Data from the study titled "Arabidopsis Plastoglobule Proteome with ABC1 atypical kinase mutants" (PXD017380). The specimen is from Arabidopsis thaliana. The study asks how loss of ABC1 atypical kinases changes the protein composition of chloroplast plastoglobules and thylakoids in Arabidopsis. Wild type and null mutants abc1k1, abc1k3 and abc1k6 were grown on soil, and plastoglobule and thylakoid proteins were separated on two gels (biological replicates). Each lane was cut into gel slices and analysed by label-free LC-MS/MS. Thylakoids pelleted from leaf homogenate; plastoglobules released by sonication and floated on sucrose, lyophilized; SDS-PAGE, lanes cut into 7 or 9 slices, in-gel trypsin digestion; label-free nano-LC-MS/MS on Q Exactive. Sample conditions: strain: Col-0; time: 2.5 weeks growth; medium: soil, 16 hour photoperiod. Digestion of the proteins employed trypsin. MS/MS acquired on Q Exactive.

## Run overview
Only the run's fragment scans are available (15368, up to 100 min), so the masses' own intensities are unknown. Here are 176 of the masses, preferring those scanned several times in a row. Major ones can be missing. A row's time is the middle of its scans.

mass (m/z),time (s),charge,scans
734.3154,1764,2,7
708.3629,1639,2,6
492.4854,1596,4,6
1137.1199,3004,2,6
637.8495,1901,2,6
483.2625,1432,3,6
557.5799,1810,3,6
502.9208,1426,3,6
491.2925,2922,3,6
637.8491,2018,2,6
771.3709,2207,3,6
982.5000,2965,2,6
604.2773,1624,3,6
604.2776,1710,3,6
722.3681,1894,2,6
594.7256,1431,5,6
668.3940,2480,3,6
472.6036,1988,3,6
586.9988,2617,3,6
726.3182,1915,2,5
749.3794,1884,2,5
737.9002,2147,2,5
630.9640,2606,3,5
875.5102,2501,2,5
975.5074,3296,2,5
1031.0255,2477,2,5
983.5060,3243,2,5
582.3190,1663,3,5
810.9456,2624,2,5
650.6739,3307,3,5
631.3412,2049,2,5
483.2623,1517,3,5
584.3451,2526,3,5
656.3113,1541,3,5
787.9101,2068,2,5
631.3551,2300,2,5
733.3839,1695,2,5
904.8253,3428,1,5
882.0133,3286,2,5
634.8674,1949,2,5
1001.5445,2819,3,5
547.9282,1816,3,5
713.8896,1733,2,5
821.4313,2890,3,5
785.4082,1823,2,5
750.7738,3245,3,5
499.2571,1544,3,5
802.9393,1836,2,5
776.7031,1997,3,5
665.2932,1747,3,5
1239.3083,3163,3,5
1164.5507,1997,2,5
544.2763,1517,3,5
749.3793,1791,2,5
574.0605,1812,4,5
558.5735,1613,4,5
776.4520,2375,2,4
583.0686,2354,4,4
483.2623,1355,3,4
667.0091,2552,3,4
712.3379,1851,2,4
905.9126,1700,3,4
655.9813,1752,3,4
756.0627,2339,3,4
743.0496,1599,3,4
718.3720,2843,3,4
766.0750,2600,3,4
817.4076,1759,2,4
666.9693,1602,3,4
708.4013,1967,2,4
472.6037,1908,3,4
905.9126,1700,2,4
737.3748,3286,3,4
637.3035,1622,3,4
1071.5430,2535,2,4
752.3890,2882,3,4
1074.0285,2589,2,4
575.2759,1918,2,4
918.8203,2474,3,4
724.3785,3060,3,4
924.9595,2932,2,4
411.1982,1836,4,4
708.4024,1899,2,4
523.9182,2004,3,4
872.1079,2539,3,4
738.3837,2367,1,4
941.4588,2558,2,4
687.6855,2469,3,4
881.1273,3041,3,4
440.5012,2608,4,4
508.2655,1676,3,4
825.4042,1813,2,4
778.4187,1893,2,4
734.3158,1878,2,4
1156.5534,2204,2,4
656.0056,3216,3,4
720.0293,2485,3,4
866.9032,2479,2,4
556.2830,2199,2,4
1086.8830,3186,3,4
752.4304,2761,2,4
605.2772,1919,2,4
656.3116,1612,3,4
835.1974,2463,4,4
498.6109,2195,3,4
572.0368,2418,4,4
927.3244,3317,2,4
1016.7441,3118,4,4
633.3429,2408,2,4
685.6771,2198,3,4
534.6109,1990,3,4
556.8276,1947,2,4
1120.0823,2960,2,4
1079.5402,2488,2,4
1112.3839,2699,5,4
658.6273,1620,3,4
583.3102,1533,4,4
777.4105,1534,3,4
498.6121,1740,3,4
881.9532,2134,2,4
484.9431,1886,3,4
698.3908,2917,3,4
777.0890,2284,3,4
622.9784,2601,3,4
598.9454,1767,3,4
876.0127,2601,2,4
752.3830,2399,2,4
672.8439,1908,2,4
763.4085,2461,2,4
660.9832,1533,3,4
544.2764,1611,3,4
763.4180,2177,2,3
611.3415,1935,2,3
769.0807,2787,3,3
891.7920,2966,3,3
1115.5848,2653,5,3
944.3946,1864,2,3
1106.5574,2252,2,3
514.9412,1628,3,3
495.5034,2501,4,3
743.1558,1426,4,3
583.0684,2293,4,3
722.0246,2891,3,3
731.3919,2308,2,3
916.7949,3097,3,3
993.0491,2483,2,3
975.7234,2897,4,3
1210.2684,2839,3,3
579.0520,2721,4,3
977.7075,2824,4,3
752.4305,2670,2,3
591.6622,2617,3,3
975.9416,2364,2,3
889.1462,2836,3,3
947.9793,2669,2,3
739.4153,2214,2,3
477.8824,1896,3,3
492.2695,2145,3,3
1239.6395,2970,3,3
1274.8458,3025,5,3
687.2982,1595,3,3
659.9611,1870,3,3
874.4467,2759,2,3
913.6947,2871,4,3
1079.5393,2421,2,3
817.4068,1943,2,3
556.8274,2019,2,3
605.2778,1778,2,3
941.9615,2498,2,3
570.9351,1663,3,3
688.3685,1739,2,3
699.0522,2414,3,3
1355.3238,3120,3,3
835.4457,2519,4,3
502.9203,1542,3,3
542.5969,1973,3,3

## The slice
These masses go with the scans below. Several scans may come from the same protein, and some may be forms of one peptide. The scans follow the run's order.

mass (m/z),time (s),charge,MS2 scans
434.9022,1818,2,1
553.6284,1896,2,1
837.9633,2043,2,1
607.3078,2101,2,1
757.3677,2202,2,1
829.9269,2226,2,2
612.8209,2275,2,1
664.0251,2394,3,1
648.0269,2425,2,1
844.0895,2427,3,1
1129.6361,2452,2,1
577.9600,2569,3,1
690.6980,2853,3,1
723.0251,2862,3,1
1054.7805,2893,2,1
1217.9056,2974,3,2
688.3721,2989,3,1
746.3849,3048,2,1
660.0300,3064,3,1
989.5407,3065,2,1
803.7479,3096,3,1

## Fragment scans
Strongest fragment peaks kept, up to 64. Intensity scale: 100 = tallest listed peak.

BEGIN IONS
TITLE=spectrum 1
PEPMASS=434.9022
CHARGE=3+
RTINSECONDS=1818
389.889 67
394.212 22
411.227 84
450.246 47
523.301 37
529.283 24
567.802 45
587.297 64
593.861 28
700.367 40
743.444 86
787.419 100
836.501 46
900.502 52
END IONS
Identified fragments:
- y4, 450.246
- y5, 587.297
- y7, 787.419
- y7²⁺, 394.212
- y8, 900.502
- y10²⁺, 567.802
- y5-CH4SO, 523.301
- y8-CH4SO, 836.501
Peptide: APSFLSIHM[Oxidation]GVK [90%]
Source protein: Prolycopene isomerase, chloroplastic (CRTISO, Q9M9Y8)

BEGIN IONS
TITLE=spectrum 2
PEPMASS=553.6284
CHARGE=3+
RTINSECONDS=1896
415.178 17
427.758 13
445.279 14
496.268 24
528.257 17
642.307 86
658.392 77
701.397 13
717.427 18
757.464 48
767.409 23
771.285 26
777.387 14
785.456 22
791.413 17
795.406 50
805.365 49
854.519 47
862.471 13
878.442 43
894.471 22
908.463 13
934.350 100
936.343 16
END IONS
Identified fragments:
- y5, 445.279
- y8, 658.392
- y9, 757.464
- y10, 854.519
- y10²⁺, 427.758
- b4, 415.178
- b5, 528.257
- b6, 642.307
- b7, 805.365
Peptide: HYGGINYPVGGVGGIAK [90%]
Source protein: Prolycopene isomerase, chloroplastic (CRTISO, Q9M9Y8)

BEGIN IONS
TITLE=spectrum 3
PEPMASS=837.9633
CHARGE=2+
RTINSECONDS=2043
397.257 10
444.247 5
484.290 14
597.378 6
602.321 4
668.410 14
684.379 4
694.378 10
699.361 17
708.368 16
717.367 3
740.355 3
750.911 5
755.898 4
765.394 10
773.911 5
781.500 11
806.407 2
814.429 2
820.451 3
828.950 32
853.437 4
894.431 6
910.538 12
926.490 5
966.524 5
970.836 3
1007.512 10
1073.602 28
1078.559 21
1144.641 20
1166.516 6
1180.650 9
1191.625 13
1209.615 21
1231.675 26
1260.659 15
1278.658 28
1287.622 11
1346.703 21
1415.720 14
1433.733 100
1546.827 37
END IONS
Identified fragments:
- y3, 397.257
- y4, 484.290
- y5, 597.378
- y6, 668.410
- y7, 781.500
- y8, 910.538
- y9, 1073.602
- y10, 1144.641
- y11, 1231.675
- y12, 1346.703
- y13, 1433.733
- y13²⁺, 717.367
- y14, 1546.827
- y14²⁺, 773.911
- b4, 444.247
- b6, 602.321
- b8, 894.431
- b9, 1007.512
- b10, 1078.559
- b11, 1191.625
- b12, 1278.658
- b13, 1415.720
- b13²⁺, 708.368
- y14-NH3²⁺, 765.394
- b12-H2O, 1260.659
- b13-H2O²⁺, 699.361
- b14-H2O²⁺, 755.898
- precursor-H2O²⁺, 828.950
Peptide: KLSDSAYEIALSHIK [99%]
Source protein: ATP-dependent zinc metalloprotease FTSH 2, chloroplastic (FTSH2, O80860)

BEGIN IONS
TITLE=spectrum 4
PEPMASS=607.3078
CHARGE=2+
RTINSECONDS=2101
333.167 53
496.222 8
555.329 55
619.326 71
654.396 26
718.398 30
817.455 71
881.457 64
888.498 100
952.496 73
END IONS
Identified fragments:
- y5, 619.326
- y6, 718.398
- y7, 881.457
- y8, 952.496
- b4, 496.222
- y5-CH4SO, 555.329
- y6-CH4SO, 654.396
- y7-CH4SO, 817.455
- y8-CH4SO, 888.498
Peptide: NFAYVPM[Oxidation]LSR [90%]
Source protein: Adenylosuccinate lyase (At4g18440, Q8RY94)

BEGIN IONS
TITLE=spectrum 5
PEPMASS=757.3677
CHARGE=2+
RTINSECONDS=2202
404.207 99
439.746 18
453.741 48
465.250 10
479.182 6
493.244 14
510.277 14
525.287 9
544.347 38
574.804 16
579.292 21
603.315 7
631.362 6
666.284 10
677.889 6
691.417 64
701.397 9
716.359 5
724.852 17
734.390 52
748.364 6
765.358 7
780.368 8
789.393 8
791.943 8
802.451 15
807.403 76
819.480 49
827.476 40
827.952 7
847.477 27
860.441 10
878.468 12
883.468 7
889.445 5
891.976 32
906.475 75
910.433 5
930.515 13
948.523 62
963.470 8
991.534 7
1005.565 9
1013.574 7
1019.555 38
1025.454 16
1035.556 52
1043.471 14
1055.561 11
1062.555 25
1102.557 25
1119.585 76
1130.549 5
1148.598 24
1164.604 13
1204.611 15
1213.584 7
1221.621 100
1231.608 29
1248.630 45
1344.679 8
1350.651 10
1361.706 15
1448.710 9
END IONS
Identified fragments:
- y4, 493.244
- y7, 734.390
- y8, 847.477
- y9, 948.523
- y10, 1035.556
- y11, 1164.604
- y12, 1221.621
- y13, 1350.651
- b4, 479.182
- y9-H2O, 930.515
- precursor-H2O²⁺, 748.364
Peptide: YEGESTLAGLMQSK [99%]
Source protein: Serine/threonine-protein kinase STN7, chloroplastic (STN7, Q9S713)

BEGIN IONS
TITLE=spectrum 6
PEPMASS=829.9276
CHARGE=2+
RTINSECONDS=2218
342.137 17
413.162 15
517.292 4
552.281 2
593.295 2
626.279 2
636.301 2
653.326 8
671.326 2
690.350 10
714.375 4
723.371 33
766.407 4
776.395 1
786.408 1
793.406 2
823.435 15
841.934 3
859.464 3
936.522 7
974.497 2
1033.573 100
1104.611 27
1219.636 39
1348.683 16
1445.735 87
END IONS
Identified fragments:
- y4, 552.281
- y5, 653.326
- y6, 766.407
- y7, 823.435
- y8, 936.522
- y9, 1033.573
- y9²⁺, 517.292
- y10, 1104.611
- y11, 1219.636
- y12, 1348.683
- y13, 1445.735
- y13²⁺, 723.371
- b6, 626.279
- y5-NH3, 636.301
Peptide: NVPEDAPLGLTVYDR [99%]
Source protein: Protein TIC 55, chloroplastic (TIC55, Q9SK50)

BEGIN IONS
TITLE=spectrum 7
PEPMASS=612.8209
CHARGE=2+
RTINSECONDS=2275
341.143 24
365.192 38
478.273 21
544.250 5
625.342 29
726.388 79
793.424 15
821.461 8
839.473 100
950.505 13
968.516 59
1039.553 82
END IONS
Identified fragments:
- y4, 478.273
- y5, 625.342
- y6, 726.388
- y7, 839.473
- y8, 968.516
- y9, 1039.553
- y7-H2O, 821.461
- y8-H2O, 950.505
Peptide: ANAELTFLSMK [99%]
Source protein: Adenylosuccinate lyase (At4g18440, Q8RY94)

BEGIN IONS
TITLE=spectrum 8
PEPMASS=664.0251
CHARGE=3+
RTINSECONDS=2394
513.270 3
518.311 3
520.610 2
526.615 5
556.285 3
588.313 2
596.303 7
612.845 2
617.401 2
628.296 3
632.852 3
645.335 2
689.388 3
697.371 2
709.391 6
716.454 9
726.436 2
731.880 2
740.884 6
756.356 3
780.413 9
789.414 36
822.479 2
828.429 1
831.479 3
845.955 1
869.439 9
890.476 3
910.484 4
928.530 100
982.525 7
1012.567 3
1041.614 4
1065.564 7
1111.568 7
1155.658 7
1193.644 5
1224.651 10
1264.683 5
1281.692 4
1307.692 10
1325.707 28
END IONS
Identified fragments:
- y5, 596.303
- y6, 709.391
- y7, 822.479
- y9, 1065.564
- y10, 1193.644
- y11, 1264.683
- y11²⁺, 632.852
- y12²⁺, 697.371
- y13²⁺, 740.884
- y14²⁺, 789.414
- y15²⁺, 845.955
- y16²⁺, 910.484
- b12, 1281.692
- y13-H2O²⁺, 731.880
- y14-H2O²⁺, 780.413
- internal PSEAK, 513.270
- internal PSEAKD, 628.296
Peptide: GLELPSEAKDQLLELTPH [99%]
Source protein: Adenylosuccinate lyase (At4g18440, Q8RY94)

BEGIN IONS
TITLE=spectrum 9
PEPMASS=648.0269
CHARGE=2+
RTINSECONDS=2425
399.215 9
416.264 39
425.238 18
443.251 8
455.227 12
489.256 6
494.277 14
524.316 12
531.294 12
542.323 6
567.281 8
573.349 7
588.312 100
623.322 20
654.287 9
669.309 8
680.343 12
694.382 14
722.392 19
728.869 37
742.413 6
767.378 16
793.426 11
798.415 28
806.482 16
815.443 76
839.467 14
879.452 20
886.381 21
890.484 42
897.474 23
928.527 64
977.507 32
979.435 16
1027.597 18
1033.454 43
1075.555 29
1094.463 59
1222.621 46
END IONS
Identified fragments: nothing assigned
Peptide: unassigned
Several fragments fit a peptide of similar m/z: EVTIVNTGTVLQVGDGIAR (3+), giving y4 416.264, b4 443.251, y6 588.312, y9 928.527, y10 1027.597

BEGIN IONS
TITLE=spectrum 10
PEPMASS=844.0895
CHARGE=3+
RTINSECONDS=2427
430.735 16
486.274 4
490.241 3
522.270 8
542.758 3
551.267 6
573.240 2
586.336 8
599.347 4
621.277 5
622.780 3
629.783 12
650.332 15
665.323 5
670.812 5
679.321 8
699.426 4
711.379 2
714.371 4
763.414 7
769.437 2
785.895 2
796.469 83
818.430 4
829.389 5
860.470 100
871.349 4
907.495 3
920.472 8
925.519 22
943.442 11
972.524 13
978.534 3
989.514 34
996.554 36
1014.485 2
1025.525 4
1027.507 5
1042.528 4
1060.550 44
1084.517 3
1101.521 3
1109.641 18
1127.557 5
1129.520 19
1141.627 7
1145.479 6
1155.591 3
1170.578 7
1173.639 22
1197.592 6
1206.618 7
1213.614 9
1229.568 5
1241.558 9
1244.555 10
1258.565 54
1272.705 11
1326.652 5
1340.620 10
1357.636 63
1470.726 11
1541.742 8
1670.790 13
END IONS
Identified fragments:
- y4, 522.270
- y5, 650.332
- y6, 763.414
- y7, 860.470
- y7²⁺, 430.735
- y8, 989.514
- y9, 1060.550
- y10, 1173.639
- y11, 1272.705
- b5, 599.347
- b6, 714.371
- b7, 829.389
- b8, 943.442
- b9, 1129.520
- b10, 1258.565
- b10²⁺, 629.783
- b11, 1357.636
- b11²⁺, 679.321
- b12, 1470.726
- b13, 1541.742
- b14, 1670.790
- y5-CH4SO, 586.336
- y7-CH4SO, 796.469
- y8-CH4SO, 925.519
- y9-CH4SO, 996.554
- y9-H2O, 1042.528
- y10-CH4SO, 1109.641
- y13-NH3²⁺, 785.895
- y17-NH3²⁺, 1014.485
- b10-NH3²⁺, 621.277
- b11-NH3, 1340.620
- b11-NH3²⁺, 670.812
- a9, 1101.521
Peptide: LKEDLDDNWEVLAEPIQTVM[Oxidation]R [99%]
Source protein: Adenylosuccinate lyase (At4g18440, Q8RY94)

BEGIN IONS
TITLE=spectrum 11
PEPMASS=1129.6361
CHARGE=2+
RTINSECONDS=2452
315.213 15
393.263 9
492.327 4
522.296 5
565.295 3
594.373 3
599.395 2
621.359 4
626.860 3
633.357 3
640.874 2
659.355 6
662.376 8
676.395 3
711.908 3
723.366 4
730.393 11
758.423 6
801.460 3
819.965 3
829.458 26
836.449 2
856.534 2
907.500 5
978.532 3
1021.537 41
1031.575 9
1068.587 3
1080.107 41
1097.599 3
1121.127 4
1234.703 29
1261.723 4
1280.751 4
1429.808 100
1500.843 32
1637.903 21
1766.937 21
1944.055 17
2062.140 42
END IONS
Identified fragments:
- y5, 565.295
- y7, 723.366
- y8, 836.449
- y9, 907.500
- y10, 978.532
- y13, 1261.723
- y15, 1429.808
- y16, 1500.843
- y17, 1637.903
- y18, 1766.937
- y21, 2062.140
- y21²⁺, 1031.575
- y22²⁺, 1080.107
- b5, 492.327
- b6, 621.359
- b7, 758.423
- b8, 829.458
- b13, 1280.751
- b13²⁺, 640.874
- b14²⁺, 676.395
- b15²⁺, 711.908
- b20, 1944.055
- a8, 801.460
- precursor-NH3²⁺, 1121.127
- internal PPVVE, 522.296
- internal PPVVEH, 659.355
Peptide: VPPVVEHAPAGLIAALSASYPAK [99%]
Source protein: Protein TIC 55, chloroplastic (TIC55, Q9SK50)

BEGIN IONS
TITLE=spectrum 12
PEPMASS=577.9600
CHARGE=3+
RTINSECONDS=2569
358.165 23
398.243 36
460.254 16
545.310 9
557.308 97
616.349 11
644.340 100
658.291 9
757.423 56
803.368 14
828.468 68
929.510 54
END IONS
Identified fragments:
- y4, 460.254
- y5, 557.308
- y6, 644.340
- y7, 757.423
- y8, 828.468
- y9, 929.510
- b3, 358.165
- b7, 803.368
Peptide: DLEMSNLTALSPLDGR [90%]
Source protein: Adenylosuccinate lyase (At4g18440, Q8RY94)

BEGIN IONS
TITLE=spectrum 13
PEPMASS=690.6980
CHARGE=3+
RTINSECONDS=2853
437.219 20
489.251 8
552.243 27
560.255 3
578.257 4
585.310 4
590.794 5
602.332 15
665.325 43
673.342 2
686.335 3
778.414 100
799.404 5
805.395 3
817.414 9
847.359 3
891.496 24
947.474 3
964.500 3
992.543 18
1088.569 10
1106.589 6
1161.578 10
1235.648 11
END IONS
Identified fragments:
- y3, 437.219
- y4, 552.243
- y5, 665.325
- y6, 778.414
- y7, 891.496
- y8, 992.543
- y9, 1106.589
- b4, 489.251
- b5, 602.332
- b7, 817.414
- b8, 964.500
- y9-H2O, 1088.569
- y10-H2O, 1235.648
- b5-NH3, 585.310
- b7-H2O, 799.404
- b8-NH3, 947.474
- b10-H2O, 1161.578
Peptide: LFNNISQFNTILIDFDR [99%]
Source protein: Adenylosuccinate lyase (At4g18440, Q8RY94)

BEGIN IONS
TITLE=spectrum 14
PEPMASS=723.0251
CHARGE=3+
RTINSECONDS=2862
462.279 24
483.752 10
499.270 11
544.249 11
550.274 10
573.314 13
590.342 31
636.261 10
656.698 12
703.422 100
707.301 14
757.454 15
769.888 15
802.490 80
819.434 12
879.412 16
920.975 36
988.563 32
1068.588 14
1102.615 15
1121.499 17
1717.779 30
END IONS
Identified fragments:
- y4, 462.279
- y5, 590.342
- y6, 703.422
- y7, 802.490
- y8, 988.563
- y9, 1102.615
- b6, 707.301
- y5-NH3, 573.314
Peptide: ATQQDYSEAANWVIQLMAK [90%]
Source protein: Serine/threonine-protein kinase STN7, chloroplastic (STN7, Q9S713)

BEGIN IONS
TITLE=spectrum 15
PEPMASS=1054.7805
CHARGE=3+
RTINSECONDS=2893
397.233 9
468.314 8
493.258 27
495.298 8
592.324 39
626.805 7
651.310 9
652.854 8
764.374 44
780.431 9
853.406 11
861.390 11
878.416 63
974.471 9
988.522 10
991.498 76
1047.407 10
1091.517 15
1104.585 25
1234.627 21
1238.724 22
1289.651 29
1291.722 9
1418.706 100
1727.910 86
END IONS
Identified fragments: nothing assigned
Peptide: unknown
Several fragments fit a peptide of similar m/z: FSNYEAWLSDPTHIGPSAQVVWPIVGQEILNGDVGGGFR (4+), giving y6 592.324, y8 764.374, y9 878.416, y10 991.498, y11 1104.585, y14 1418.706, y17 1727.910

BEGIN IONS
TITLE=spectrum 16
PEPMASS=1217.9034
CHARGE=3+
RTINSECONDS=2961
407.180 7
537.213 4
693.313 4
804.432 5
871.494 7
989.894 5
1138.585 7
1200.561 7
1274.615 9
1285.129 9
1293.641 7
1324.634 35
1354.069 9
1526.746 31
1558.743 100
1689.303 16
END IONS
Identified fragments:
- y21²⁺, 1200.561
- y23²⁺, 1324.634
- y28²⁺, 1558.743
- b3, 407.180
- y28-CH4SO²⁺, 1526.746
Peptide: FQMEPNTGVTFDDVAGVDEAKQDFM[Oxidation]EVVEFLK [60%]
Source protein: ATP-dependent zinc metalloprotease FTSH 2, chloroplastic (FTSH2, O80860) (or a close relative), if the peptide is right

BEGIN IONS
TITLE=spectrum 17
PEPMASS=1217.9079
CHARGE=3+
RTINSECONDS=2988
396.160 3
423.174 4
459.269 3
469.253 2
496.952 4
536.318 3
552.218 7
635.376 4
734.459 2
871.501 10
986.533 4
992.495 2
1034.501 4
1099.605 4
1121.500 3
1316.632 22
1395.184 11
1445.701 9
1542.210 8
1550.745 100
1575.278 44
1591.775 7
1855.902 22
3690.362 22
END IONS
Identified fragments:
- y4, 536.318
- y5, 635.376
- y6, 734.459
- y17²⁺, 992.495
- y23²⁺, 1316.632
- y28²⁺, 1550.745
- b3, 423.174
- b4, 552.218
- b10, 1121.500
- y28-NH3²⁺, 1542.210
Peptide: FQM[Oxidation]EPNTGVTFDDVAGVDEAKQDFMEVVEFLK [90%]
Source protein: ATP-dependent zinc metalloprotease FTSH 2, chloroplastic (FTSH2, O80860) (or a close relative)

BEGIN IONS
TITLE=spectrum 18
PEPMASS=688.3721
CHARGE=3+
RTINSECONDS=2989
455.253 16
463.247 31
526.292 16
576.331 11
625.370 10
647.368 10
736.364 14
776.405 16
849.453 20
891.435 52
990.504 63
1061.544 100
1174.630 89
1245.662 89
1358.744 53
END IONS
Identified fragments:
- y4, 463.247
- y5, 576.331
- y6, 647.368
- y7, 776.405
- y8, 891.435
- y9, 990.504
- y10, 1061.544
- y11, 1174.630
- y12, 1245.662
- y13, 1358.744
Peptide: TYVGAAAALALAVDEALHLGH [99%]
Source protein: Adenylosuccinate lyase (At4g18440, Q8RY94)

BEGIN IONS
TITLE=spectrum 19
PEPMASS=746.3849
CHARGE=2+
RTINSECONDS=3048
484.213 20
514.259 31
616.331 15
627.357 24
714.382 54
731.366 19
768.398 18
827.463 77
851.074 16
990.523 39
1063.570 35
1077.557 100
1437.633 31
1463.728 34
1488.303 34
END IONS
Identified fragments:
- y4, 514.259
- y5, 627.357
- y6, 714.382
- y7, 827.463
- y8, 990.523
- y9, 1077.557
- b4-H2O, 484.213
Peptide: DIWSYISLGYFK [99%]
Source protein: Adenylosuccinate lyase (At4g18440, Q8RY94)

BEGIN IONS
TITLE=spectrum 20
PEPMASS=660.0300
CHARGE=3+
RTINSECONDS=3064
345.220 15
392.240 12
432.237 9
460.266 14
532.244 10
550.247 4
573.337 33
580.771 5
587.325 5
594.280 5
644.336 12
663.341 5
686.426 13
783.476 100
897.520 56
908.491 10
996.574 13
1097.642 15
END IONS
Identified fragments:
- y3, 345.220
- y5, 573.337
- y6, 686.426
- y7, 783.476
- y7²⁺, 392.240
- y8, 897.520
- y9, 996.574
- y10, 1097.642
- b5, 550.247
- b6, 663.341
- b5-H2O, 532.244
Peptide: IDFSSIFATVNPIIDAVR [99%]
Source protein: Histidinol dehydrogenase, chloroplastic (HISN8, Q9C5U8)

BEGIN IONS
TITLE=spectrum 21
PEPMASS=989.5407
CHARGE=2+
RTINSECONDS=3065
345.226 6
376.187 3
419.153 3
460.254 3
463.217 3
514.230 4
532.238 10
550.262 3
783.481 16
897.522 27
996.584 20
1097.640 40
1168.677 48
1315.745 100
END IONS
The same neutral mass as scan 20, at another charge and at about the same time. The peaks in common include scan 20's y3, y7, y8, y9 and y10.
Identified fragments:
- y3, 345.226
- y4, 460.254
- y7, 783.481
- y8, 897.522
- y9, 996.584
- y10, 1097.640
- y11, 1168.677
- y12, 1315.745
- b3, 376.187
- b4, 463.217
- b5-H2O, 532.238
Peptide: IDFSSIFATVNPIIDAVR [99%]
Source protein: Histidinol dehydrogenase, chloroplastic (HISN8, Q9C5U8)

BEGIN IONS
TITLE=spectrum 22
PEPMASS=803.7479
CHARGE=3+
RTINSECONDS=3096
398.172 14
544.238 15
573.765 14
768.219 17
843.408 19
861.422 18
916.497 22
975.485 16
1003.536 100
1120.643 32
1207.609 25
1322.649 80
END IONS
Identified fragments:
- y8, 916.497
- y9, 1003.536
- y11, 1207.609
- y12, 1322.649
- b8, 861.422
- b4-H2O, 398.172
- b8-H2O, 843.408
Peptide: EAQSFLQGIIDGFSIDDALEIK [60%]
Source protein: Adenylosuccinate lyase (At4g18440, Q8RY94), if the peptide is right

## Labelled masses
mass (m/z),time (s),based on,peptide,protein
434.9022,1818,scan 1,APSFLSIHM[Oxidation]GVK,CRTISO
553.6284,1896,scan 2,HYGGINYPVGGVGGIAK,CRTISO
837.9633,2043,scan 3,KLSDSAYEIALSHIK,FTSH2
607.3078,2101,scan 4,NFAYVPM[Oxidation]LSR,Adenylosuccinate lyase (Q8RY94)
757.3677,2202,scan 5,YEGESTLAGLMQSK,STN7
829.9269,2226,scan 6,NVPEDAPLGLTVYDR,TIC55
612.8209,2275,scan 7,ANAELTFLSMK,Adenylosuccinate lyase (Q8RY94)
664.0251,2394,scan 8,GLELPSEAKDQLLELTPH,Adenylosuccinate lyase (Q8RY94)
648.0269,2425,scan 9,not assigned,-
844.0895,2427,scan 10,LKEDLDDNWEVLAEPIQTVM[Oxidation]R,Adenylosuccinate lyase (Q8RY94)
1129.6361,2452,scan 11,VPPVVEHAPAGLIAALSASYPAK,TIC55
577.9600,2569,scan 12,DLEMSNLTALSPLDGR,Adenylosuccinate lyase (Q8RY94)
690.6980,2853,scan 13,LFNNISQFNTILIDFDR,Adenylosuccinate lyase (Q8RY94)
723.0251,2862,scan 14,ATQQDYSEAANWVIQLMAK,STN7
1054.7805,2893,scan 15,not assigned,-
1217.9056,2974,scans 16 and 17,FQM[Oxidation]EPNTGVTFDDVAGVDEAKQDFMEVVEFLK,FTSH2 (or a close relative)
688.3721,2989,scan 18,TYVGAAAALALAVDEALHLGH,Adenylosuccinate lyase (Q8RY94)
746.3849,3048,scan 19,DIWSYISLGYFK,Adenylosuccinate lyase (Q8RY94)
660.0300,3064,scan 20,IDFSSIFATVNPIIDAVR,HISN8
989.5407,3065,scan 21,IDFSSIFATVNPIIDAVR,HISN8
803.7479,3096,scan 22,EAQSFLQGIIDGFSIDDALEIK (uncertain),"Adenylosuccinate lyase (Q8RY94), if the peptide is right"

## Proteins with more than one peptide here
- Scans 1 and 2: 2 peptides of Prolycopene isomerase, chloroplastic (CRTISO, Q9M9Y8). These scans cover residues 294-310 and 388-399 of its 595 residues.
- Scans 3 and 17: 2 peptides of ATP-dependent zinc metalloprotease FTSH 2, chloroplastic (FTSH2, O80860). These scans cover residues 216-247 and 624-638 of its 695 residues. 1 of the peptides could also come from a close relative. Scan 16 may belong here too.
- Scans 4, 7, 8, 10, 12, 13, 18 and 19: 8 peptides of Adenylosuccinate lyase (At4g18440, Q8RY94). These scans cover residues 73-88, 233-242, 330-358, 390-400, 447-467 and 498-536 of its 536 residues. Scan 22 may belong here too.
- Scans 5 and 14: 2 peptides of Serine/threonine-protein kinase STN7, chloroplastic (STN7, Q9S713). These scans cover residues 215-228 and 473-491 of its 562 residues.
- Scans 6 and 11: 2 peptides of Protein TIC 55, chloroplastic (TIC55, Q9SK50). These scans cover residues 96-110 and 423-445 of its 539 residues.